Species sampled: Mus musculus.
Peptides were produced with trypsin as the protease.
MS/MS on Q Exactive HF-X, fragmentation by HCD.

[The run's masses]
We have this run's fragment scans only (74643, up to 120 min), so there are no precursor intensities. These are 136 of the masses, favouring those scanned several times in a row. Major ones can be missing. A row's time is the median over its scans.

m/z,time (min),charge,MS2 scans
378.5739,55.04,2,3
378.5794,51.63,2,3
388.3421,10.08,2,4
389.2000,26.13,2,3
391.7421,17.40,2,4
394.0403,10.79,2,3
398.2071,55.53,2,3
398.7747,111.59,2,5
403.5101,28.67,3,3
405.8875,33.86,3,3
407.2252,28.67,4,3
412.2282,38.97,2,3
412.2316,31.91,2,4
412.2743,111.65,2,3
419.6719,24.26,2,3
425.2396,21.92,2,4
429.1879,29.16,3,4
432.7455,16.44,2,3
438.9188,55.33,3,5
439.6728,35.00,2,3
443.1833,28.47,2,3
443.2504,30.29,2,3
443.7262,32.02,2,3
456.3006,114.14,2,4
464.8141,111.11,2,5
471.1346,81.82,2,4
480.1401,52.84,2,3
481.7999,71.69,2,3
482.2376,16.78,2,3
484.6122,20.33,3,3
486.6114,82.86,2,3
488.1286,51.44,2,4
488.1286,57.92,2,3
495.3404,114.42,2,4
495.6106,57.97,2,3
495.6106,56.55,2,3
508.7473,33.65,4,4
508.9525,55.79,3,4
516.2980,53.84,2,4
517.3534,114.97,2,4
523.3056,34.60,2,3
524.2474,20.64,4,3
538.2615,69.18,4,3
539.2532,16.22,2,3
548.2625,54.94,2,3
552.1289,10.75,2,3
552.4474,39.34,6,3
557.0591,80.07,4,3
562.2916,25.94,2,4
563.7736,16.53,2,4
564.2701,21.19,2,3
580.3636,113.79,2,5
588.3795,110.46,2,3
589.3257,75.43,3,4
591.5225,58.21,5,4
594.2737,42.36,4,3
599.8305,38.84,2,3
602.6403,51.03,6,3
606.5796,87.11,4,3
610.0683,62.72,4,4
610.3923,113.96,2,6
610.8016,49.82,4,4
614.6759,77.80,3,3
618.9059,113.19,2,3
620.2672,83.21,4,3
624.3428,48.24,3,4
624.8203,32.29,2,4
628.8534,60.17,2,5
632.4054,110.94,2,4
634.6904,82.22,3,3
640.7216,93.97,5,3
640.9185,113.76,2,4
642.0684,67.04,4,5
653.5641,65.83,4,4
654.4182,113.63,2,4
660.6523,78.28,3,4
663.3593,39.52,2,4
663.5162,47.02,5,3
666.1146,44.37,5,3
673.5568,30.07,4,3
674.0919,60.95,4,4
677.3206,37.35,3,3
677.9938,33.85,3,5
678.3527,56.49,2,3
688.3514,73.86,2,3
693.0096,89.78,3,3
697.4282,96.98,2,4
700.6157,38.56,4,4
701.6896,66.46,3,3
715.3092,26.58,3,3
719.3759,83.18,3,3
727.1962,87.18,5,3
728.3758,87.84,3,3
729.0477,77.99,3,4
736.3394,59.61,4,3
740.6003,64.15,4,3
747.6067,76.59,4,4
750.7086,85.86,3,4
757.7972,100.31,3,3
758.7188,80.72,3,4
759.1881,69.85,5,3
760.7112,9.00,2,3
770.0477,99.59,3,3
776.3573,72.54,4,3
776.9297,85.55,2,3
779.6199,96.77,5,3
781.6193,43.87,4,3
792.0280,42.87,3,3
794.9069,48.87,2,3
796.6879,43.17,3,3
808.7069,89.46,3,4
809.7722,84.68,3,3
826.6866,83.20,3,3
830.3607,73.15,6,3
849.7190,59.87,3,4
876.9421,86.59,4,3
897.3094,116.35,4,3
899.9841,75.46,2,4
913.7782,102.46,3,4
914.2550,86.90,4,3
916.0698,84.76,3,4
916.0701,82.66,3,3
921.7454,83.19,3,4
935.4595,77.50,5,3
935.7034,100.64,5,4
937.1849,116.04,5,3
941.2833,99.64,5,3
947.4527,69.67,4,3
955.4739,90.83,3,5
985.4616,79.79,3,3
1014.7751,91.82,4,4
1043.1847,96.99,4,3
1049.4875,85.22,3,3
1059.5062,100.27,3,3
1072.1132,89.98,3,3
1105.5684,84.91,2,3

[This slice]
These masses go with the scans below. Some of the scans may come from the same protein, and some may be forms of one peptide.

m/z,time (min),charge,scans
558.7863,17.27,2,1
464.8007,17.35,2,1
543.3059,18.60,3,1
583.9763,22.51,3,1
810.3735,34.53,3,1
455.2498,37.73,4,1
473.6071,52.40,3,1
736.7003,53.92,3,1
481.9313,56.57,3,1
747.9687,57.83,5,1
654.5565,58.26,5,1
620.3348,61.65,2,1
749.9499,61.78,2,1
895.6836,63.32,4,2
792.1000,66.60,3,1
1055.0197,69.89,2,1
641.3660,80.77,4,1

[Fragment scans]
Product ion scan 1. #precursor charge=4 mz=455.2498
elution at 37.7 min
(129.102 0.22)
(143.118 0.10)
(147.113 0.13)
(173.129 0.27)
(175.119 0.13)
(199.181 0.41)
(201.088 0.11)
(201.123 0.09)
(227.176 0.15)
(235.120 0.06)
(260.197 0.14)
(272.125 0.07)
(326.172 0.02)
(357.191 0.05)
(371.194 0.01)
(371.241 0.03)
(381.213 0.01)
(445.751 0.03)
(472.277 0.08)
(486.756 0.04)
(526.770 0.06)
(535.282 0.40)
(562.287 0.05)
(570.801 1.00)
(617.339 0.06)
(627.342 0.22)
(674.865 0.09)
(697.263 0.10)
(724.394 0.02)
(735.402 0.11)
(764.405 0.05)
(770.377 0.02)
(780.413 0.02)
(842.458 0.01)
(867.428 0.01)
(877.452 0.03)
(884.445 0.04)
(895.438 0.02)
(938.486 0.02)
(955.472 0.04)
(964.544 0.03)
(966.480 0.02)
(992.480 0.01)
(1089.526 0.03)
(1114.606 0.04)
Best match: VAAEVPHGSKQELPDLK - 90%
Labelled peaks:
(129.102 0.22) <y(1)-H2O>
(143.118 0.10) <a(2)>
(147.113 0.13) <y(1)>
(173.129 0.27) <?>
(175.119 0.13) <?>
(199.181 0.41) <?>
(201.088 0.11) <?>
(201.123 0.09) <?>
(227.176 0.15) <?>
(235.120 0.06) <?>
(260.197 0.14) <y(2)>
(272.125 0.07) <?>
(326.172 0.02) <b(10)+++>
(357.191 0.05) <?>
(371.194 0.01) <b(4)>
(371.241 0.03) <?>
(381.213 0.01) <?>
(445.751 0.03) <?>
(472.277 0.08) <y(4)>
(486.756 0.04) <?>
(526.770 0.06) <?>
(535.282 0.40) <?>
(562.287 0.05) <?>
(570.801 1.00) <?>
(617.339 0.06) <y(11)-H2O++>
(627.342 0.22) <?>
(674.865 0.09) <y(12)++>
(697.263 0.10) <?>
(724.394 0.02) <y(13)++>
(735.402 0.11) <?>
(764.405 0.05) <?>
(770.377 0.02) <?>
(780.413 0.02) <y(14)-NH3++>
(842.458 0.01) <y(7)>
(867.428 0.01) <?>
(877.452 0.03) <?>
(884.445 0.04) <?>
(895.438 0.02) <?>
(938.486 0.02) <?>
(955.472 0.04) <?>
(964.544 0.03) <?>
(966.480 0.02) <?>
(992.480 0.01) <?>
(1089.526 0.03) <?>
(1114.606 0.04) <y(10)>

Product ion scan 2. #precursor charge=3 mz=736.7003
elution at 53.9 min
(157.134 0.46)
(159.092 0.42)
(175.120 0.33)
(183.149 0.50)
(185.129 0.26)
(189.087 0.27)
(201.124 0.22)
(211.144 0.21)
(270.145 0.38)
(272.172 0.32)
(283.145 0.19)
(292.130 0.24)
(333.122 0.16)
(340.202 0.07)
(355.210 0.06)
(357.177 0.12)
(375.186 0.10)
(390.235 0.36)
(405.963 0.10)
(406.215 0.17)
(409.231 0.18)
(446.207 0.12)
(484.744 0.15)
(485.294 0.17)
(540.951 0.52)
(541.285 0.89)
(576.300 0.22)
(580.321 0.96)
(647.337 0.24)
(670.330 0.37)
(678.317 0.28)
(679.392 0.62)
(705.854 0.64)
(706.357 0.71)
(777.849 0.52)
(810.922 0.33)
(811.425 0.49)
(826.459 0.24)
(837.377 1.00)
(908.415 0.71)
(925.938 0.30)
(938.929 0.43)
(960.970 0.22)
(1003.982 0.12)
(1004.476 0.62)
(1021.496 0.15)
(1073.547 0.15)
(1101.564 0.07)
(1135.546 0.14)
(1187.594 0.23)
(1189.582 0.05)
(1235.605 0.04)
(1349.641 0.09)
Best match: STVSLDQKDVNLASCAADGSVK - 99%
Labelled peaks:
(157.134 0.46) <?>
(159.092 0.42) <?>
(175.120 0.33) <?>
(183.149 0.50) <?>
(185.129 0.26) <?>
(189.087 0.27) <b(2)>
(201.124 0.22) <?>
(211.144 0.21) <?>
(270.145 0.38) <b(3)-H2O>
(272.172 0.32) <?>
(283.145 0.19) <?>
(292.130 0.24) <?>
(333.122 0.16) <ASCA internal>
(340.202 0.07) <?>
(355.210 0.06) <?>
(357.177 0.12) <b(4)-H2O>
(375.186 0.10) <b(4)>
(390.235 0.36) <y(4)>
(405.963 0.10) <?>
(406.215 0.17) <?>
(409.231 0.18) <?>
(446.207 0.12) <?>
(484.744 0.15) <?>
(485.294 0.17) <?>
(540.951 0.52) <?>
(541.285 0.89) <?>
(576.300 0.22) <y(6)>
(580.321 0.96) <?>
(647.337 0.24) <y(7)>
(670.330 0.37) <?>
(678.317 0.28) <?>
(679.392 0.62) <?>
(705.854 0.64) <?>
(706.357 0.71) <?>
(777.849 0.52) <?>
(810.922 0.33) <?>
(811.425 0.49) <?>
(826.459 0.24) <?>
(837.377 1.00) <y(9)>
(908.415 0.71) <y(10)>
(925.938 0.30) <?>
(938.929 0.43) <?>
(960.970 0.22) <y(19)++>
(1003.982 0.12) <?>
(1004.476 0.62) <y(11)-NH3>
(1021.496 0.15) <y(11)>
(1073.547 0.15) <b(10)>
(1101.564 0.07) <?>
(1135.546 0.14) <y(12)>
(1187.594 0.23) <b(11)>
(1189.582 0.05) <?>
(1235.605 0.04) <?>
(1349.641 0.09) <y(14)>

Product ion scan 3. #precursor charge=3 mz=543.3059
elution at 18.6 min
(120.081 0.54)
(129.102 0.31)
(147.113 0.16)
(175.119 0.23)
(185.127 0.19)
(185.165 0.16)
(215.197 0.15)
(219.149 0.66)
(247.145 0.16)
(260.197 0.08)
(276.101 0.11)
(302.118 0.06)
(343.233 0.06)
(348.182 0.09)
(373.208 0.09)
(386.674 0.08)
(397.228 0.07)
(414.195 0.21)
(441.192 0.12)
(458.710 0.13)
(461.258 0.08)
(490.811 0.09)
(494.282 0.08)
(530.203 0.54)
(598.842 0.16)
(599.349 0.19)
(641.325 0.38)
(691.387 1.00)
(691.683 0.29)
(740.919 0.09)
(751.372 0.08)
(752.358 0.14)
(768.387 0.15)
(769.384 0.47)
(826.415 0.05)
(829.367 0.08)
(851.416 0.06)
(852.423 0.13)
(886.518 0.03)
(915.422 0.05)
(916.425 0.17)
Best match: FVGQSEGKKPRPAAR - 90%
Labelled peaks:
(120.081 0.54) <imm(F)>
(129.102 0.31) <?>
(147.113 0.16) <?>
(175.119 0.23) <y(1)>
(185.127 0.19) <?>
(185.165 0.16) <?>
(215.197 0.15) <?>
(219.149 0.66) <a(2)>
(247.145 0.16) <b(2)>
(260.197 0.08) <?>
(276.101 0.11) <?>
(302.118 0.06) <?>
(343.233 0.06) <?>
(348.182 0.09) <?>
(373.208 0.09) <?>
(386.674 0.08) <?>
(397.228 0.07) <?>
(414.195 0.21) <?>
(441.192 0.12) <?>
(458.710 0.13) <?>
(461.258 0.08) <y(13)+++>
(490.811 0.09) <y(9)++>
(494.282 0.08) <y(14)+++>
(530.203 0.54) <?>
(598.842 0.16) <y(11)++>
(599.349 0.19) <y(11)++ 13C>
(641.325 0.38) <?>
(691.387 1.00) <y(13)++>
(691.683 0.29) <?>
(740.919 0.09) <y(14)++>
(751.372 0.08) <?>
(752.358 0.14) <?>
(768.387 0.15) <?>
(769.384 0.47) <?>
(826.415 0.05) <?>
(829.367 0.08) <?>
(851.416 0.06) <?>
(852.423 0.13) <?>
(886.518 0.03) <?>
(915.422 0.05) <?>
(916.425 0.17) <?>

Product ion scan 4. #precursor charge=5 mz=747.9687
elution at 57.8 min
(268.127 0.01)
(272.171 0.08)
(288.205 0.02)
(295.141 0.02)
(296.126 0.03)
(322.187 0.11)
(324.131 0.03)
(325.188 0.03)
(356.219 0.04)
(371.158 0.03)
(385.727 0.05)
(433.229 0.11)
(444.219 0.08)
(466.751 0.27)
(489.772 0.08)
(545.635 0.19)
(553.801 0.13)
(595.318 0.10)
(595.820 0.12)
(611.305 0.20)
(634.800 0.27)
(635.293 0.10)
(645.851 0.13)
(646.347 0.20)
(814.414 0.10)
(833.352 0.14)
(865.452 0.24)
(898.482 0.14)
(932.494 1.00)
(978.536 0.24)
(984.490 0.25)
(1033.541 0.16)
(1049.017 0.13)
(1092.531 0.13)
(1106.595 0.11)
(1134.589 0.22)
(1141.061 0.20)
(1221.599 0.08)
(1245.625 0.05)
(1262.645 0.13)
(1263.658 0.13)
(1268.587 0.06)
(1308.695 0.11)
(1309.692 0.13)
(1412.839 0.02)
Best match: REMLPGTLHGEPHPSEGPWGTPREDMAPLNLSAR - 60%
Labelled peaks:
(268.127 0.01) <?>
(272.171 0.08) <?>
(288.205 0.02) <?>
(295.141 0.02) <?>
(296.126 0.03) <?>
(322.187 0.11) <?>
(324.131 0.03) <HGE internal>
(325.188 0.03) <PLN internal>
(356.219 0.04) <?>
(371.158 0.03) <PSEG internal>
(385.727 0.05) <y(7)++>
(433.229 0.11) <?>
(444.219 0.08) <?>
(466.751 0.27) <?>
(489.772 0.08) <?>
(545.635 0.19) <?>
(553.801 0.13) <?>
(595.318 0.10) <?>
(595.820 0.12) <?>
(611.305 0.20) <b(11)++>
(634.800 0.27) <?>
(635.293 0.10) <?>
(645.851 0.13) <?>
(646.347 0.20) <?>
(814.414 0.10) <y(15)++>
(833.352 0.14) <?>
(865.452 0.24) <?>
(898.482 0.14) <b(8)>
(932.494 1.00) <?>
(978.536 0.24) <?>
(984.490 0.25) <y(18)++>
(1033.541 0.16) <?>
(1049.017 0.13) <y(19)++>
(1092.531 0.13) <y(20)++>
(1106.595 0.11) <?>
(1134.589 0.22) <?>
(1141.061 0.20) <y(21)++>
(1221.599 0.08) <b(11)>
(1245.625 0.05) <?>
(1262.645 0.13) <?>
(1263.658 0.13) <?>
(1268.587 0.06) <?>
(1308.695 0.11) <?>
(1309.692 0.13) <?>
(1412.839 0.02) <?>
Likely co-fragmented peptide: TEGRPPNILQTTPQNTGFLR (3+, m/z 747.40): 288.205: y(2); 444.219: b(4); 865.452: b(8); 932.494: y(8); 978.536: b(9); 1033.541: y(9); 1106.595: b(10); 1134.589: y(10); 1262.645: y(11); 1308.695: b(12)

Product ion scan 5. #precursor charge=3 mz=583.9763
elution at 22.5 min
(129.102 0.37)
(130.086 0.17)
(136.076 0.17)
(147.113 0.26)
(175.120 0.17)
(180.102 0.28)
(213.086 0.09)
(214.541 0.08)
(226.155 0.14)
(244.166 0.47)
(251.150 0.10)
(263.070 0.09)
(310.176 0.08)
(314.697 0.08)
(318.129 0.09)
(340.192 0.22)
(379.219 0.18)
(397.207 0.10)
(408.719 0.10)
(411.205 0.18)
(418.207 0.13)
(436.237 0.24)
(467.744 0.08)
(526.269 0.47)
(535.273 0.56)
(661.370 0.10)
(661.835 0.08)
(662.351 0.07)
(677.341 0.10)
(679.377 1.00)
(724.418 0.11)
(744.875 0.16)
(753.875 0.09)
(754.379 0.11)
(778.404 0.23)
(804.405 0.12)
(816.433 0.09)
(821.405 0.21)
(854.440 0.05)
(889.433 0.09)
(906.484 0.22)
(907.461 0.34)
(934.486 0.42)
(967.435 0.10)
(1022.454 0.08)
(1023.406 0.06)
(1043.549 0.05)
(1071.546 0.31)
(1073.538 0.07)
Best match: TQSRPGGHLHPPGPSPK - 90%
Labelled peaks:
(129.102 0.37) <y(1)-H2O>
(130.086 0.17) <y(1)-NH3>
(136.076 0.17) <?>
(147.113 0.26) <y(1)>
(175.120 0.17) <?>
(180.102 0.28) <?>
(213.086 0.09) <b(2)-NH3>
(214.541 0.08) <?>
(226.155 0.14) <y(2)-H2O>
(244.166 0.47) <y(2)>
(251.150 0.10) <HL internal>
(263.070 0.09) <?>
(310.176 0.08) <?>
(314.697 0.08) <?>
(318.129 0.09) <?>
(340.192 0.22) <y(7)++>
(379.219 0.18) <?>
(397.207 0.10) <?>
(408.719 0.10) <y(8)++>
(411.205 0.18) <b(8)++>
(418.207 0.13) <?>
(436.237 0.24) <?>
(467.744 0.08) <b(9)++>
(526.269 0.47) <?>
(535.273 0.56) <?>
(661.370 0.10) <y(7)-H2O>
(661.835 0.08) <b(13)++>
(662.351 0.07) <y(7)-NH3>
(677.341 0.10) <?>
(679.377 1.00) <y(7)>
(724.418 0.11) <?>
(744.875 0.16) <b(15)-H2O++>
(753.875 0.09) <b(15)++>
(754.379 0.11) <b(15)++ 13C>
(778.404 0.23) <?>
(804.405 0.12) <?>
(816.433 0.09) <y(8)>
(821.405 0.21) <b(8)>
(854.440 0.05) <?>
(889.433 0.09) <?>
(906.484 0.22) <?>
(907.461 0.34) <?>
(934.486 0.42) <b(9)>
(967.435 0.10) <?>
(1022.454 0.08) <?>
(1023.406 0.06) <?>
(1043.549 0.05) <a(10)>
(1071.546 0.31) <b(10)>
(1073.538 0.07) <?>

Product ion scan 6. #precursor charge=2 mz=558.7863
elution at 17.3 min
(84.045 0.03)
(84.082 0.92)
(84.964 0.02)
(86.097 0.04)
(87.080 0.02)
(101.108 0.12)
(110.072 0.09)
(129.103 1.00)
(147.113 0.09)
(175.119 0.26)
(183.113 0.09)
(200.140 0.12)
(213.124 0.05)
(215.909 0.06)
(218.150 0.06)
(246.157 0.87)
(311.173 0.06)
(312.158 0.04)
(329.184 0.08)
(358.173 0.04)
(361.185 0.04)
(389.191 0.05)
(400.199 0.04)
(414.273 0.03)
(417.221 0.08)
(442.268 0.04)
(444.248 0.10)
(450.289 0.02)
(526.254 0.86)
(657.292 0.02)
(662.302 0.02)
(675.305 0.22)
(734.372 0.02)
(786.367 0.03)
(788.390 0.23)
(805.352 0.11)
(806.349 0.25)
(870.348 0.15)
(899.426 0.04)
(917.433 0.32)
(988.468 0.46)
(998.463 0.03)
Best match: KAELEENQR - 99%
Labelled peaks:
(84.045 0.03) <imm(E-H2O)>
(84.082 0.92) <imm(K-NH3)>
(84.964 0.02) <?>
(86.097 0.04) <imm(L/I)>
(87.080 0.02) <?>
(101.108 0.12) <a(1)>
(110.072 0.09) <?>
(129.103 1.00) <?>
(147.113 0.09) <?>
(175.119 0.26) <y(1)>
(183.113 0.09) <b(2)-NH3>
(200.140 0.12) <b(2)>
(213.124 0.05) <b(4)-NH3++>
(215.909 0.06) <?>
(218.150 0.06) <?>
(246.157 0.87) <?>
(311.173 0.06) <b(3)-H2O>
(312.158 0.04) <b(3)-NH3>
(329.184 0.08) <b(3)>
(358.173 0.04) <?>
(361.185 0.04) <?>
(389.191 0.05) <?>
(400.199 0.04) <y(3)-NH3>
(414.273 0.03) <a(4)>
(417.221 0.08) <y(3)>
(442.268 0.04) <b(4)>
(444.248 0.10) <?>
(450.289 0.02) <?>
(526.254 0.86) <?>
(657.292 0.02) <y(5)-H2O>
(662.302 0.02) <?>
(675.305 0.22) <y(5)>
(734.372 0.02) <?>
(786.367 0.03) <?>
(788.390 0.23) <y(6)>
(805.352 0.11) <?>
(806.349 0.25) <?>
(870.348 0.15) <?>
(899.426 0.04) <y(7)-H2O>
(917.433 0.32) <y(7)>
(988.468 0.46) <y(8)>
(998.463 0.03) <?>

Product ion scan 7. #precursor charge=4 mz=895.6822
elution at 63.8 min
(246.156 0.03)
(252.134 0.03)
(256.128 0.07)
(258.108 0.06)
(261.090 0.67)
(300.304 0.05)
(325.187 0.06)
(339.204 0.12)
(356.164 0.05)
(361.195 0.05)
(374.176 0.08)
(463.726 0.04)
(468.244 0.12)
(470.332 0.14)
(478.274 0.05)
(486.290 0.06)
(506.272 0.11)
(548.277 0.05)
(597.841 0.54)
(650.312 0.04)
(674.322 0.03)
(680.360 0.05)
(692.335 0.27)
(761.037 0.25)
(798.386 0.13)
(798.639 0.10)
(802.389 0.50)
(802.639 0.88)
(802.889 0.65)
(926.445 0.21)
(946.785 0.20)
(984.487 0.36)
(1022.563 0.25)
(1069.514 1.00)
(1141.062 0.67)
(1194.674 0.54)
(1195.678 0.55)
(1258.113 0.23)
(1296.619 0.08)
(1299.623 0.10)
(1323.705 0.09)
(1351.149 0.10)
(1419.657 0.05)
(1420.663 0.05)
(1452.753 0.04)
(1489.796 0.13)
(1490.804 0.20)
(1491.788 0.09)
Best match: EMLPGTLHGEPHPSEGPWGTPREDMAPLNLSAR - 90%
Labelled peaks:
(246.156 0.03) <y(2)>
(252.134 0.03) <?>
(256.128 0.07) <PGT internal>
(258.108 0.06) <?>
(261.090 0.67) <b(2)>
(300.304 0.05) <?>
(325.187 0.06) <PLN internal>
(339.204 0.12) <?>
(356.164 0.05) <b(3)-H2O>
(361.195 0.05) <?>
(374.176 0.08) <b(3)>
(463.726 0.04) <?>
(468.244 0.12) <?>
(470.332 0.14) <?>
(478.274 0.05) <?>
(486.290 0.06) <?>
(506.272 0.11) <PGTLH internal>
(548.277 0.05) <?>
(597.841 0.54) <?>
(650.312 0.04) <b(12)++>
(674.322 0.03) <?>
(680.360 0.05) <?>
(692.335 0.27) <?>
(761.037 0.25) <y(21)+++>
(798.386 0.13) <?>
(798.639 0.10) <?>
(802.389 0.50) <y(30)++++>
(802.639 0.88) <y(30)++++ 13C>
(802.889 0.65) <y(30)++++ 13C2>
(926.445 0.21) <?>
(946.785 0.20) <y(26)+++>
(984.487 0.36) <y(18)++>
(1022.563 0.25) <?>
(1069.514 1.00) <y(30)+++>
(1141.062 0.67) <y(21)++>
(1194.674 0.54) <?>
(1195.678 0.55) <?>
(1258.113 0.23) <y(23)++>
(1296.619 0.08) <?>
(1299.623 0.10) <b(12)>
(1323.705 0.09) <?>
(1351.149 0.10) <y(25)++>
(1419.657 0.05) <y(26)++>
(1420.663 0.05) <?>
(1452.753 0.04) <y(13)-NH3>
(1489.796 0.13) <?>
(1490.804 0.20) <?>
(1491.788 0.09) <?>

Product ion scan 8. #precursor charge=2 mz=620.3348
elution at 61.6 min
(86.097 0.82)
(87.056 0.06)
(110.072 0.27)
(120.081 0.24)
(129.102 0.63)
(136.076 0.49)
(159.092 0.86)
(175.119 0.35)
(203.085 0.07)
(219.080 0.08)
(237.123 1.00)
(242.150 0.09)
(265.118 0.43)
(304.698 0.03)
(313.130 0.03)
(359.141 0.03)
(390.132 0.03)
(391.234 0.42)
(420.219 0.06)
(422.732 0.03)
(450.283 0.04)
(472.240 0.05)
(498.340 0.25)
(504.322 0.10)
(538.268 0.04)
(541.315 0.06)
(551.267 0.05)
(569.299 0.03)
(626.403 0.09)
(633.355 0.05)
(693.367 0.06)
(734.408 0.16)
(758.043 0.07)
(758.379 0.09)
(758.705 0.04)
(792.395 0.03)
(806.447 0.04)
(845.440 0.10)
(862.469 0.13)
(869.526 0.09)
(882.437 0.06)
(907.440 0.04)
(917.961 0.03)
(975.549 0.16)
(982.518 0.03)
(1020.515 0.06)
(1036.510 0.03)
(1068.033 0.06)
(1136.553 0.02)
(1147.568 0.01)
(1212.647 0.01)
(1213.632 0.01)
Best match: TYIQTELPFK - 99%
Labelled peaks:
(86.097 0.82) <imm(L/I)>
(87.056 0.06) <?>
(110.072 0.27) <?>
(120.081 0.24) <imm(F)>
(129.102 0.63) <y(1)-H2O>
(136.076 0.49) <imm(Y)>
(159.092 0.86) <?>
(175.119 0.35) <?>
(203.085 0.07) <?>
(219.080 0.08) <?>
(237.123 1.00) <a(2)>
(242.150 0.09) <IQ internal>
(265.118 0.43) <b(2)>
(304.698 0.03) <?>
(313.130 0.03) <?>
(359.141 0.03) <?>
(390.132 0.03) <?>
(391.234 0.42) <y(3)>
(420.219 0.06) <?>
(422.732 0.03) <y(7)-H2O++>
(450.283 0.04) <?>
(472.240 0.05) <IQTE internal>
(498.340 0.25) <?>
(504.322 0.10) <y(4)>
(538.268 0.04) <?>
(541.315 0.06) <?>
(551.267 0.05) <?>
(569.299 0.03) <?>
(626.403 0.09) <?>
(633.355 0.05) <y(5)>
(693.367 0.06) <?>
(734.408 0.16) <y(6)>
(758.043 0.07) <?>
(758.379 0.09) <?>
(758.705 0.04) <?>
(792.395 0.03) <?>
(806.447 0.04) <?>
(845.440 0.10) <y(7)-NH3>
(862.469 0.13) <y(7)>
(869.526 0.09) <?>
(882.437 0.06) <?>
(907.440 0.04) <?>
(917.961 0.03) <?>
(975.549 0.16) <y(8)>
(982.518 0.03) <?>
(1020.515 0.06) <?>
(1036.510 0.03) <?>
(1068.033 0.06) <?>
(1136.553 0.02) <?>
(1147.568 0.01) <?>
(1212.647 0.01) <?>
(1213.632 0.01) <?>

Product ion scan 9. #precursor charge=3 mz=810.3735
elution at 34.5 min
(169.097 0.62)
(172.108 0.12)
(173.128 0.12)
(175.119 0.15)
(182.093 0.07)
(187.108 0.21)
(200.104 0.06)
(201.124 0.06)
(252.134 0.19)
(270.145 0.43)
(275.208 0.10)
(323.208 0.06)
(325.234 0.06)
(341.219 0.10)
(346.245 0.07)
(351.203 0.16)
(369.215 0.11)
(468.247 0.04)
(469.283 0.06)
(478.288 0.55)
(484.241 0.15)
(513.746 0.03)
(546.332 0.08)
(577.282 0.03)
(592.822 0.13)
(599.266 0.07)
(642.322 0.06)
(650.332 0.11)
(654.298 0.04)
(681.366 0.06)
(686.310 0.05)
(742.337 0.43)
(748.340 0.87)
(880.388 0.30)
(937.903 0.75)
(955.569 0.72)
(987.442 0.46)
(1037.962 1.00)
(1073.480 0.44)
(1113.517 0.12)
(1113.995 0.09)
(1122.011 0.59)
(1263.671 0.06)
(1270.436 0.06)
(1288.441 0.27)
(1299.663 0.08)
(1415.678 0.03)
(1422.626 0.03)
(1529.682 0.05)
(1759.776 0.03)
Best match: SVPATVDDDDDDNDPENRIAKK - 99%
Labelled peaks:
(169.097 0.62) <b(2)-H2O>
(172.108 0.12) <?>
(173.128 0.12) <TV-CO internal>
(175.119 0.15) <?>
(182.093 0.07) <?>
(187.108 0.21) <b(2)>
(200.104 0.06) <?>
(201.124 0.06) <TV internal>
(252.134 0.19) <PAT-H2O internal>
(270.145 0.43) <PAT internal>
(275.208 0.10) <y(2)>
(323.208 0.06) <?>
(325.234 0.06) <?>
(341.219 0.10) <?>
(346.245 0.07) <y(3)>
(351.203 0.16) <?>
(369.215 0.11) <VPAT internal>
(468.247 0.04) <?>
(469.283 0.06) <y(8)-H2O++>
(478.288 0.55) <y(8)++>
(484.241 0.15) <PATVD internal>
(513.746 0.03) <?>
(546.332 0.08) <?>
(577.282 0.03) <?>
(592.822 0.13) <y(10)++>
(599.266 0.07) <PATVDD internal>
(642.322 0.06) <?>
(650.332 0.11) <y(11)++>
(654.298 0.04) <?>
(681.366 0.06) <PENRIA internal>
(686.310 0.05) <?>
(742.337 0.43) <?>
(748.340 0.87) <y(20)+++>
(880.388 0.30) <y(15)++>
(937.903 0.75) <y(16)++>
(955.569 0.72) <y(8)>
(987.442 0.46) <y(17)++>
(1037.962 1.00) <y(18)++>
(1073.480 0.44) <y(19)++>
(1113.517 0.12) <?>
(1113.995 0.09) <?>
(1122.011 0.59) <y(20)++>
(1263.671 0.06) <?>
(1270.436 0.06) <?>
(1288.441 0.27) <?>
(1299.663 0.08) <y(11)>
(1415.678 0.03) <?>
(1422.626 0.03) <?>
(1529.682 0.05) <?>
(1759.776 0.03) <y(15)>

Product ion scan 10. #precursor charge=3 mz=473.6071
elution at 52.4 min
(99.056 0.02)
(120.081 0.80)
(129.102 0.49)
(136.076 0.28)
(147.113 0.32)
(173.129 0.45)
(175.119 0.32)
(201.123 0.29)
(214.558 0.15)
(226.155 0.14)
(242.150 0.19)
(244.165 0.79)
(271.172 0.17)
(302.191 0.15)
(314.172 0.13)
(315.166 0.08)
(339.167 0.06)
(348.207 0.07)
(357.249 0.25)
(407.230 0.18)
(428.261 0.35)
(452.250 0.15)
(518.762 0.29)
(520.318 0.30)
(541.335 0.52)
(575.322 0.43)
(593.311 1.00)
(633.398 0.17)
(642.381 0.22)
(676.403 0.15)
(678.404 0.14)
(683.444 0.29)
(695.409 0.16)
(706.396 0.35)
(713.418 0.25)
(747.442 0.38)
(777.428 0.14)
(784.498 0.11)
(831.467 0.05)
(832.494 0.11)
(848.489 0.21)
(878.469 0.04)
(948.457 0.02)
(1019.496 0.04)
Best match: K[Trimethyl]MFSGLATPSLPK - 80%
Labelled peaks:
(99.056 0.02) <?>
(120.081 0.80) <imm(F)>
(129.102 0.49) <y(1)-H2O>
(136.076 0.28) <?>
(147.113 0.32) <y(1)>
(173.129 0.45) <SL-CO internal>
(175.119 0.32) <?>
(201.123 0.29) <SL internal>
(214.558 0.15) <?>
(226.155 0.14) <y(2)-H2O>
(242.150 0.19) <GLA internal>
(244.165 0.79) <y(2)>
(271.172 0.17) <y(5)++>
(302.191 0.15) <b(2)>
(314.172 0.13) <?>
(315.166 0.08) <?>
(339.167 0.06) <?>
(348.207 0.07) <y(7)-H2O++>
(357.249 0.25) <y(3)>
(407.230 0.18) <?>
(428.261 0.35) <?>
(452.250 0.15) <?>
(518.762 0.29) <?>
(520.318 0.30) <?>
(541.335 0.52) <y(5)>
(575.322 0.43) <?>
(593.311 1.00) <b(5)>
(633.398 0.17) <?>
(642.381 0.22) <y(6)>
(676.403 0.15) <?>
(678.404 0.14) <a(6)>
(683.444 0.29) <?>
(695.409 0.16) <y(7)-H2O>
(706.396 0.35) <b(6)>
(713.418 0.25) <y(7)>
(747.442 0.38) <?>
(777.428 0.14) <b(7)>
(784.498 0.11) <?>
(831.467 0.05) <?>
(832.494 0.11) <?>
(848.489 0.21) <?>
(878.469 0.04) <?>
(948.457 0.02) <?>
(1019.496 0.04) <?>

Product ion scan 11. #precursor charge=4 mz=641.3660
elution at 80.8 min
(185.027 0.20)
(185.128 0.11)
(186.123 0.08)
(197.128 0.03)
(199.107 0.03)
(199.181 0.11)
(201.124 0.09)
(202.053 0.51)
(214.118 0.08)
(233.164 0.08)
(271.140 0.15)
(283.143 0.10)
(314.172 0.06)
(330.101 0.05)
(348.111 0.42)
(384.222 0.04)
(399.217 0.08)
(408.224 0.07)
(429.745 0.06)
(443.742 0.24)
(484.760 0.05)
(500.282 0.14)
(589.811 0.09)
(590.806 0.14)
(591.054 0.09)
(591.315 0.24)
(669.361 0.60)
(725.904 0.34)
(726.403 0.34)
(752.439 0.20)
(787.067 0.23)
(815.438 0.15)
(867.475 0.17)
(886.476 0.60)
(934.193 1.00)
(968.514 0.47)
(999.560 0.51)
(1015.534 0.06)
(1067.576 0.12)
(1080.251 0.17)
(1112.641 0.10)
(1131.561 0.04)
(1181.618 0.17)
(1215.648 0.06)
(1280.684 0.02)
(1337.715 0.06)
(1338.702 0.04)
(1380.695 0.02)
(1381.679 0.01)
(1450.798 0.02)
Best match: FREIPTAALILGVNVTDHDVILR - 99%
Labelled peaks:
(185.027 0.20) <?>
(185.128 0.11) <AL internal>
(186.123 0.08) <VN-CO internal>
(197.128 0.03) <?>
(199.107 0.03) <PT internal>
(199.181 0.11) <?>
(201.124 0.09) <VT internal>
(202.053 0.51) <?>
(214.118 0.08) <VN internal>
(233.164 0.08) <?>
(271.140 0.15) <GVN internal>
(283.143 0.10) <?>
(314.172 0.06) <?>
(330.101 0.05) <?>
(348.111 0.42) <?>
(384.222 0.04) <LGVN internal>
(399.217 0.08) <b(7)-H2O++>
(408.224 0.07) <b(7)++>
(429.745 0.06) <?>
(443.742 0.24) <b(8)++>
(484.760 0.05) <y(8)++>
(500.282 0.14) <b(9)++>
(589.811 0.09) <?>
(590.806 0.14) <?>
(591.054 0.09) <?>
(591.315 0.24) <y(10)++>
(669.361 0.60) <y(12)++>
(725.904 0.34) <y(13)++>
(726.403 0.34) <y(13)++ 13C>
(752.439 0.20) <y(6)>
(787.067 0.23) <?>
(815.438 0.15) <b(7)>
(867.475 0.17) <?>
(886.476 0.60) <b(8)>
(934.193 1.00) <?>
(968.514 0.47) <y(8)>
(999.560 0.51) <b(9)>
(1015.534 0.06) <?>
(1067.576 0.12) <y(9)>
(1080.251 0.17) <?>
(1112.641 0.10) <b(10)>
(1131.561 0.04) <?>
(1181.618 0.17) <y(10)>
(1215.648 0.06) <?>
(1280.684 0.02) <y(11)>
(1337.715 0.06) <y(12)>
(1338.702 0.04) <?>
(1380.695 0.02) <?>
(1381.679 0.01) <?>
(1450.798 0.02) <y(13)>

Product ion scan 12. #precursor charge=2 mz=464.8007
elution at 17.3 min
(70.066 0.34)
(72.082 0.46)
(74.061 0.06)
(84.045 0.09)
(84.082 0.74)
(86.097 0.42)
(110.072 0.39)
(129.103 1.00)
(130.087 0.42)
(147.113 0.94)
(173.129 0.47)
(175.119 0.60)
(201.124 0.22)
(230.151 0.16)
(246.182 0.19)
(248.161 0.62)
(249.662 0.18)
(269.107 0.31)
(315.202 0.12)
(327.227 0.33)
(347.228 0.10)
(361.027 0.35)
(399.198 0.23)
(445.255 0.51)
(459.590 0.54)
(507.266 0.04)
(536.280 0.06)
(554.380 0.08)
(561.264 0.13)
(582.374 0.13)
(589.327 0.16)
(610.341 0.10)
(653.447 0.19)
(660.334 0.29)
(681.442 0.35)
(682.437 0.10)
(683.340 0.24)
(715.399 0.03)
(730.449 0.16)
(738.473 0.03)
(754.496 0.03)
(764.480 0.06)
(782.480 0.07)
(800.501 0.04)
Best match: RKPSIVTK - 90%
Labelled peaks:
(70.066 0.34) <imm(P)>
(72.082 0.46) <imm(V)>
(74.061 0.06) <imm(T)>
(84.045 0.09) <?>
(84.082 0.74) <imm(K-NH3)>
(86.097 0.42) <imm(L/I)>
(110.072 0.39) <?>
(129.103 1.00) <y(1)-H2O>
(130.087 0.42) <y(1)-NH3>
(147.113 0.94) <y(1)>
(173.129 0.47) <?>
(175.119 0.60) <?>
(201.124 0.22) <?>
(230.151 0.16) <y(2)-H2O>
(246.182 0.19) <?>
(248.161 0.62) <y(2)>
(249.662 0.18) <?>
(269.107 0.31) <?>
(315.202 0.12) <?>
(327.227 0.33) <?>
(347.228 0.10) <y(3)>
(361.027 0.35) <?>
(399.198 0.23) <?>
(445.255 0.51) <?>
(459.590 0.54) <?>
(507.266 0.04) <?>
(536.280 0.06) <?>
(554.380 0.08) <a(5)>
(561.264 0.13) <?>
(582.374 0.13) <b(5)>
(589.327 0.16) <?>
(610.341 0.10) <?>
(653.447 0.19) <a(6)>
(660.334 0.29) <?>
(681.442 0.35) <b(6)>
(682.437 0.10) <?>
(683.340 0.24) <?>
(715.399 0.03) <?>
(730.449 0.16) <?>
(738.473 0.03) <?>
(754.496 0.03) <?>
(764.480 0.06) <b(7)-H2O>
(782.480 0.07) <?>
(800.501 0.04) <?>

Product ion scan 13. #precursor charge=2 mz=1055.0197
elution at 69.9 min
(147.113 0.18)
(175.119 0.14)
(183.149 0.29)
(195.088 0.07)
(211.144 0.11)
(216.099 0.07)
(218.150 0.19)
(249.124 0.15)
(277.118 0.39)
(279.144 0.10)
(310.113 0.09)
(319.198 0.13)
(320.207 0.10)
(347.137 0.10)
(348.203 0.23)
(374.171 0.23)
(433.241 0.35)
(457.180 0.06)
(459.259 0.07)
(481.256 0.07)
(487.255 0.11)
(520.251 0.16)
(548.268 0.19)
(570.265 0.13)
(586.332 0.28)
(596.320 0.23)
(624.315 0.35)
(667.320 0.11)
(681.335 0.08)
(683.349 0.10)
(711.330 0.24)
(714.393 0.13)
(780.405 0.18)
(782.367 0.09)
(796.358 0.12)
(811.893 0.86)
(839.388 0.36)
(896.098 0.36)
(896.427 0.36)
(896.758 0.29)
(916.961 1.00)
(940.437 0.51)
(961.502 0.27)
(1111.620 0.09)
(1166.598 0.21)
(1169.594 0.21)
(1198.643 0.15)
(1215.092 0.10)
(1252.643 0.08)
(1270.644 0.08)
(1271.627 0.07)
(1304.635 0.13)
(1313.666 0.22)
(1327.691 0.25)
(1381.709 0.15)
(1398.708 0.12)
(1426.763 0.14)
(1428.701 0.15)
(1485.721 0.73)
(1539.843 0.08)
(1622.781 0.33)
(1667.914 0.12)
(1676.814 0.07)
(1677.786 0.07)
Best match: FEPIHGDFLLTGAYDNTAK - 99%
Labelled peaks:
(147.113 0.18) <y(1)>
(175.119 0.14) <?>
(183.149 0.29) <PI-CO internal>
(195.088 0.07) <HG internal>
(211.144 0.11) <PI internal>
(216.099 0.07) <NT internal>
(218.150 0.19) <y(2)>
(249.124 0.15) <a(2)>
(277.118 0.39) <b(2)>
(279.144 0.10) <?>
(310.113 0.09) <HGD internal>
(319.198 0.13) <y(3)>
(320.207 0.10) <?>
(347.137 0.10) <?>
(348.203 0.23) <PIH internal>
(374.171 0.23) <b(3)>
(433.241 0.35) <y(4)>
(457.180 0.06) <HGDF internal>
(459.259 0.07) <a(4)>
(481.256 0.07) <?>
(487.255 0.11) <b(4)>
(520.251 0.16) <PIHGD internal>
(548.268 0.19) <y(5)>
(570.265 0.13) <?>
(586.332 0.28) <?>
(596.320 0.23) <a(5)>
(624.315 0.35) <b(5)>
(667.320 0.11) <PIHGDF internal>
(681.335 0.08) <b(6)>
(683.349 0.10) <?>
(711.330 0.24) <y(6)>
(714.393 0.13) <?>
(780.405 0.18) <?>
(782.367 0.09) <y(7)>
(796.358 0.12) <b(7)>
(811.893 0.86) <y(15)++>
(839.388 0.36) <y(8)>
(896.098 0.36) <?>
(896.427 0.36) <?>
(896.758 0.29) <?>
(916.961 1.00) <y(17)++>
(940.437 0.51) <y(9)>
(961.502 0.27) <?>
(1111.620 0.09) <?>
(1166.598 0.21) <y(11)>
(1169.594 0.21) <b(10)>
(1198.643 0.15) <?>
(1215.092 0.10) <?>
(1252.643 0.08) <b(11)-H2O>
(1270.644 0.08) <b(11)>
(1271.627 0.07) <?>
(1304.635 0.13) <?>
(1313.666 0.22) <y(12)>
(1327.691 0.25) <?>
(1381.709 0.15) <?>
(1398.708 0.12) <b(13)>
(1426.763 0.14) <?>
(1428.701 0.15) <y(13)>
(1485.721 0.73) <y(14)>
(1539.843 0.08) <?>
(1622.781 0.33) <y(15)>
(1667.914 0.12) <?>
(1676.814 0.07) <?>
(1677.786 0.07) <?>

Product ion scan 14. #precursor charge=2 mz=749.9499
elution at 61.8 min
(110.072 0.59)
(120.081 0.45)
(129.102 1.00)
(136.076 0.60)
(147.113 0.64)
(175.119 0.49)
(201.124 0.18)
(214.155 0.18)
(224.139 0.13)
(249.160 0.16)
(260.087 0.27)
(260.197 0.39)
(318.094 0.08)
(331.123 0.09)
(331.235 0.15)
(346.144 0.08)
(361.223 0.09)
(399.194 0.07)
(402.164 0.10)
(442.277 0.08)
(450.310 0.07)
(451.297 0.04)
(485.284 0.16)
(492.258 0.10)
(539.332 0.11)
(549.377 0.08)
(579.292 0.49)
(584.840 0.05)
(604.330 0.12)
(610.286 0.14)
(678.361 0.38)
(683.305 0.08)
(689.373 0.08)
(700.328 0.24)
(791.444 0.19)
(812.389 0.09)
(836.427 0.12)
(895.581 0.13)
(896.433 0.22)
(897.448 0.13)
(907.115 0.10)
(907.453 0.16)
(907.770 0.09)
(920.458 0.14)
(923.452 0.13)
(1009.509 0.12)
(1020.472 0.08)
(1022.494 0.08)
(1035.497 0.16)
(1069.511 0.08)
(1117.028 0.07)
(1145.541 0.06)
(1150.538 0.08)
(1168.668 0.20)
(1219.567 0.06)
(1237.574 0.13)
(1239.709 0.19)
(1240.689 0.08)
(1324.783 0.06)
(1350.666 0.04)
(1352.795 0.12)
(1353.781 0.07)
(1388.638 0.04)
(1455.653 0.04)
Best match: LRNILSVVGTDALK - 90%
Labelled peaks:
(110.072 0.59) <?>
(120.081 0.45) <?>
(129.102 1.00) <y(1)-H2O>
(136.076 0.60) <?>
(147.113 0.64) <y(1)>
(175.119 0.49) <?>
(201.124 0.18) <?>
(214.155 0.18) <?>
(224.139 0.13) <?>
(249.160 0.16) <?>
(260.087 0.27) <?>
(260.197 0.39) <y(2)>
(318.094 0.08) <?>
(331.123 0.09) <?>
(331.235 0.15) <y(3)>
(346.144 0.08) <?>
(361.223 0.09) <?>
(399.194 0.07) <?>
(402.164 0.10) <?>
(442.277 0.08) <?>
(450.310 0.07) <?>
(451.297 0.04) <?>
(485.284 0.16) <?>
(492.258 0.10) <?>
(539.332 0.11) <?>
(549.377 0.08) <?>
(579.292 0.49) <?>
(584.840 0.05) <b(11)++>
(604.330 0.12) <y(6)>
(610.286 0.14) <?>
(678.361 0.38) <?>
(683.305 0.08) <?>
(689.373 0.08) <?>
(700.328 0.24) <?>
(791.444 0.19) <?>
(812.389 0.09) <?>
(836.427 0.12) <?>
(895.581 0.13) <b(8)>
(896.433 0.22) <?>
(897.448 0.13) <?>
(907.115 0.10) <?>
(907.453 0.16) <?>
(907.770 0.09) <?>
(920.458 0.14) <?>
(923.452 0.13) <?>
(1009.509 0.12) <?>
(1020.472 0.08) <?>
(1022.494 0.08) <?>
(1035.497 0.16) <?>
(1069.511 0.08) <?>
(1117.028 0.07) <?>
(1145.541 0.06) <?>
(1150.538 0.08) <?>
(1168.668 0.20) <b(11)>
(1219.567 0.06) <?>
(1237.574 0.13) <?>
(1239.709 0.19) <b(12)>
(1240.689 0.08) <?>
(1324.783 0.06) <?>
(1350.666 0.04) <?>
(1352.795 0.12) <b(13)>
(1353.781 0.07) <?>
(1388.638 0.04) <?>
(1455.653 0.04) <?>

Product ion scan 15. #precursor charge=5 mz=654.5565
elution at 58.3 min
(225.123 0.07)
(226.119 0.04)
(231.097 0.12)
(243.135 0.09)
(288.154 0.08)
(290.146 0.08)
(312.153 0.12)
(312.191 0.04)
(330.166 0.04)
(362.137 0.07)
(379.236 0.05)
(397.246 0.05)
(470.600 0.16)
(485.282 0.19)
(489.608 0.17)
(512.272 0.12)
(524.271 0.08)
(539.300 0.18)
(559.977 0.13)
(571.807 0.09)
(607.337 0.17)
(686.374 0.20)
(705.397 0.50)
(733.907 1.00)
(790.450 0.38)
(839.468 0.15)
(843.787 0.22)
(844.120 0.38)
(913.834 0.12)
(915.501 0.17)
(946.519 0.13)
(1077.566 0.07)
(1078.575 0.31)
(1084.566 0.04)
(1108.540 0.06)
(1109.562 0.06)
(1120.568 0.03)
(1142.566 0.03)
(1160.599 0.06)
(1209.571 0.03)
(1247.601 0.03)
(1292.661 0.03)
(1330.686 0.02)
Best match: ELSLSPITGSKPSAASYLGPVATKRPLQEDR - 90%
Labelled peaks:
(225.123 0.07) <b(2)-H2O>
(226.119 0.04) <?>
(231.097 0.12) <?>
(243.135 0.09) <b(2)>
(288.154 0.08) <SLS internal>
(290.146 0.08) <y(2)>
(312.153 0.12) <b(3)-H2O>
(312.191 0.04) <PIT internal>
(330.166 0.04) <b(3)>
(362.137 0.07) <?>
(379.236 0.05) <?>
(397.246 0.05) <?>
(470.600 0.16) <y(12)+++>
(485.282 0.19) <?>
(489.608 0.17) <y(13)+++>
(512.272 0.12) <b(5)-H2O>
(524.271 0.08) <?>
(539.300 0.18) <?>
(559.977 0.13) <?>
(571.807 0.09) <?>
(607.337 0.17) <y(10)++>
(686.374 0.20) <?>
(705.397 0.50) <y(12)++>
(733.907 1.00) <y(13)++>
(790.450 0.38) <y(14)++>
(839.468 0.15) <?>
(843.787 0.22) <y(24)+++>
(844.120 0.38) <y(24)+++ 13C>
(913.834 0.12) <y(26)+++>
(915.501 0.17) <y(16)++>
(946.519 0.13) <?>
(1077.566 0.07) <?>
(1078.575 0.31) <y(20)++>
(1084.566 0.04) <?>
(1108.540 0.06) <?>
(1109.562 0.06) <?>
(1120.568 0.03) <?>
(1142.566 0.03) <?>
(1160.599 0.06) <?>
(1209.571 0.03) <?>
(1247.601 0.03) <?>
(1292.661 0.03) <?>
(1330.686 0.02) <?>

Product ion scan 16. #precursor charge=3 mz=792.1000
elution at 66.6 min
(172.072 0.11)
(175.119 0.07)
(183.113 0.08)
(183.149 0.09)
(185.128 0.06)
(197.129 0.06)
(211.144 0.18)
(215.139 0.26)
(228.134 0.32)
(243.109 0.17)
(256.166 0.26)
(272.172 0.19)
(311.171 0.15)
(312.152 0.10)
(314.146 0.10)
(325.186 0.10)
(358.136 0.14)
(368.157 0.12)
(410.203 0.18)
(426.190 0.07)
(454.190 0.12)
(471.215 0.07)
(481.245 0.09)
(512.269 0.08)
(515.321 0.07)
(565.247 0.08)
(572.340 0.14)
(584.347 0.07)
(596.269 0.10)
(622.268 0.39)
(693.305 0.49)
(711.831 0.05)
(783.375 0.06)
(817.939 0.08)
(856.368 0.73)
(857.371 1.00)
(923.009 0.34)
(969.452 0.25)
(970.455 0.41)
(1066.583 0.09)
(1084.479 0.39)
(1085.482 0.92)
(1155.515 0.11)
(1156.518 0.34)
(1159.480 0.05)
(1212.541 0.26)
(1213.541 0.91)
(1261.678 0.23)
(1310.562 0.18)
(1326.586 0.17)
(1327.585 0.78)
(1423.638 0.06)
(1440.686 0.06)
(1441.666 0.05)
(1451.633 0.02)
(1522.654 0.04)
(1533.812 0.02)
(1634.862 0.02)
Best match: ELSLSPITGSKPSAASYLGPVATK - 90%
Labelled peaks:
(172.072 0.11) <?>
(175.119 0.07) <?>
(183.113 0.08) <?>
(183.149 0.09) <?>
(185.128 0.06) <?>
(197.129 0.06) <?>
(211.144 0.18) <?>
(215.139 0.26) <a(2)>
(228.134 0.32) <?>
(243.109 0.17) <?>
(256.166 0.26) <?>
(272.172 0.19) <?>
(311.171 0.15) <?>
(312.152 0.10) <b(3)-H2O>
(314.146 0.10) <?>
(325.186 0.10) <?>
(358.136 0.14) <?>
(368.157 0.12) <?>
(410.203 0.18) <?>
(426.190 0.07) <?>
(454.190 0.12) <?>
(471.215 0.07) <?>
(481.245 0.09) <?>
(512.269 0.08) <b(5)-H2O>
(515.321 0.07) <y(5)>
(565.247 0.08) <?>
(572.340 0.14) <y(6)>
(584.347 0.07) <?>
(596.269 0.10) <?>
(622.268 0.39) <?>
(693.305 0.49) <?>
(711.831 0.05) <?>
(783.375 0.06) <?>
(817.939 0.08) <y(17)++>
(856.368 0.73) <?>
(857.371 1.00) <?>
(923.009 0.34) <y(19)++>
(969.452 0.25) <?>
(970.455 0.41) <?>
(1066.583 0.09) <y(22)++>
(1084.479 0.39) <?>
(1085.482 0.92) <?>
(1155.515 0.11) <?>
(1156.518 0.34) <?>
(1159.480 0.05) <?>
(1212.541 0.26) <?>
(1213.541 0.91) <?>
(1261.678 0.23) <y(13)>
(1310.562 0.18) <?>
(1326.586 0.17) <?>
(1327.585 0.78) <?>
(1423.638 0.06) <?>
(1440.686 0.06) <?>
(1441.666 0.05) <?>
(1451.633 0.02) <?>
(1522.654 0.04) <?>
(1533.812 0.02) <y(16)>
(1634.862 0.02) <y(17)>

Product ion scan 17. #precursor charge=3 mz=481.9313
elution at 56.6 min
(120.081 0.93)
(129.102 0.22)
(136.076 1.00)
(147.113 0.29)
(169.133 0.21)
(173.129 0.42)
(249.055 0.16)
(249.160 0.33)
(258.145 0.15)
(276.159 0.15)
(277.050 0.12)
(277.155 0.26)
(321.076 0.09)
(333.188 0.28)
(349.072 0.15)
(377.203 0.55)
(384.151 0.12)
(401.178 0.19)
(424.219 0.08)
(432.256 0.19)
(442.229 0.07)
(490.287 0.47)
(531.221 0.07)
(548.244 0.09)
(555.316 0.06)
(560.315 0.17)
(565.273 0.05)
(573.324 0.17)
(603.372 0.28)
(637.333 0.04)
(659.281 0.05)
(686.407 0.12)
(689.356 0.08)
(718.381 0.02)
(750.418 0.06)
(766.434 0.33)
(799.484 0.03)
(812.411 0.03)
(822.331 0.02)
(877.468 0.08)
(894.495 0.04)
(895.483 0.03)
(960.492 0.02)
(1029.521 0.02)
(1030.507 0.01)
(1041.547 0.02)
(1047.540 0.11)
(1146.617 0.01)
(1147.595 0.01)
Best match: SLPVSGTLEQVASR - 99%
Labelled peaks:
(120.081 0.93) <?>
(129.102 0.22) <?>
(136.076 1.00) <?>
(147.113 0.29) <?>
(169.133 0.21) <?>
(173.129 0.42) <a(2)>
(249.055 0.16) <?>
(249.160 0.33) <?>
(258.145 0.15) <?>
(276.159 0.15) <?>
(277.050 0.12) <?>
(277.155 0.26) <?>
(321.076 0.09) <?>
(333.188 0.28) <y(3)>
(349.072 0.15) <?>
(377.203 0.55) <?>
(384.151 0.12) <?>
(401.178 0.19) <?>
(424.219 0.08) <?>
(432.256 0.19) <y(4)>
(442.229 0.07) <?>
(490.287 0.47) <?>
(531.221 0.07) <?>
(548.244 0.09) <?>
(555.316 0.06) <?>
(560.315 0.17) <y(5)>
(565.273 0.05) <?>
(573.324 0.17) <?>
(603.372 0.28) <?>
(637.333 0.04) <?>
(659.281 0.05) <?>
(686.407 0.12) <?>
(689.356 0.08) <y(6)>
(718.381 0.02) <?>
(750.418 0.06) <?>
(766.434 0.33) <?>
(799.484 0.03) <?>
(812.411 0.03) <?>
(822.331 0.02) <?>
(877.468 0.08) <?>
(894.495 0.04) <?>
(895.483 0.03) <?>
(960.492 0.02) <y(9)>
(1029.521 0.02) <y(10)-H2O>
(1030.507 0.01) <y(10)-NH3>
(1041.547 0.02) <?>
(1047.540 0.11) <y(10)>
(1146.617 0.01) <y(11)>
(1147.595 0.01) <?>

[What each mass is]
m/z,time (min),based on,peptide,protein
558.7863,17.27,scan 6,KAELEENQR,Atrx
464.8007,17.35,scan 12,RKPSIVTK,Atrx
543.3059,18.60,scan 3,FVGQSEGKKPRPAAR,Sltm
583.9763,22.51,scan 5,TQSRPGGHLHPPGPSPK,Wiz
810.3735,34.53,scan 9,SVPATVDDDDDDNDPENRIAKK,Atrx
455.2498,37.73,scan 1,VAAEVPHGSKQELPDLK,Wiz
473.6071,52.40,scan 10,K[Trimethyl]MFSGLATPSLPK (uncertain),"Wiz, if the peptide is right"
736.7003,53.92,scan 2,STVSLDQKDVNLASCAADGSVK,Prpf4
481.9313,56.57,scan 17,SLPVSGTLEQVASR,Wiz
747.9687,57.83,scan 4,REMLPGTLHGEPHPSEGPWGTPREDMAPLNLSAR (uncertain),"Wiz, if the peptide is right"
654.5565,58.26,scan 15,ELSLSPITGSKPSAASYLGPVATKRPLQEDR,Wiz
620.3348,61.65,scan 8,TYIQTELPFK,Wiz
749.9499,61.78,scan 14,LRNILSVVGTDALK,Prpf4
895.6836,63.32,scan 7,EMLPGTLHGEPHPSEGPWGTPREDMAPLNLSAR,Wiz
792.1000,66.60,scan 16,ELSLSPITGSKPSAASYLGPVATK,Wiz
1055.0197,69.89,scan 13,FEPIHGDFLLTGAYDNTAK,Prpf4
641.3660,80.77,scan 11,FREIPTAALILGVNVTDHDVILR,Orc3

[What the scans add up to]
- Scans 1, 5, 7, 8, 15, 16 and 17: 7 peptides of Widely-interspaced zinc finger motifs (Wiz, F6ZBR8). These scans cover residues 109-122, 127-143, 500-516, 596-628, 741-771 and 781-790 of its 1059 residues. Scans 4 and 10 may belong here too.
- Scans 2, 13 and 14: 3 peptides of U4/U6 small nuclear ribonucleoprotein Prp4 (Prpf4, Q9DAW6). These scans cover residues 132-145, 284-305 and 456-474 of its 521 residues.
- Scans 6, 9 and 12: 3 peptides of Transcriptional regulator ATRX (Atrx, Q61687). These scans cover residues 81-88, 1232-1253 and 1396-1404 of its 2476 residues.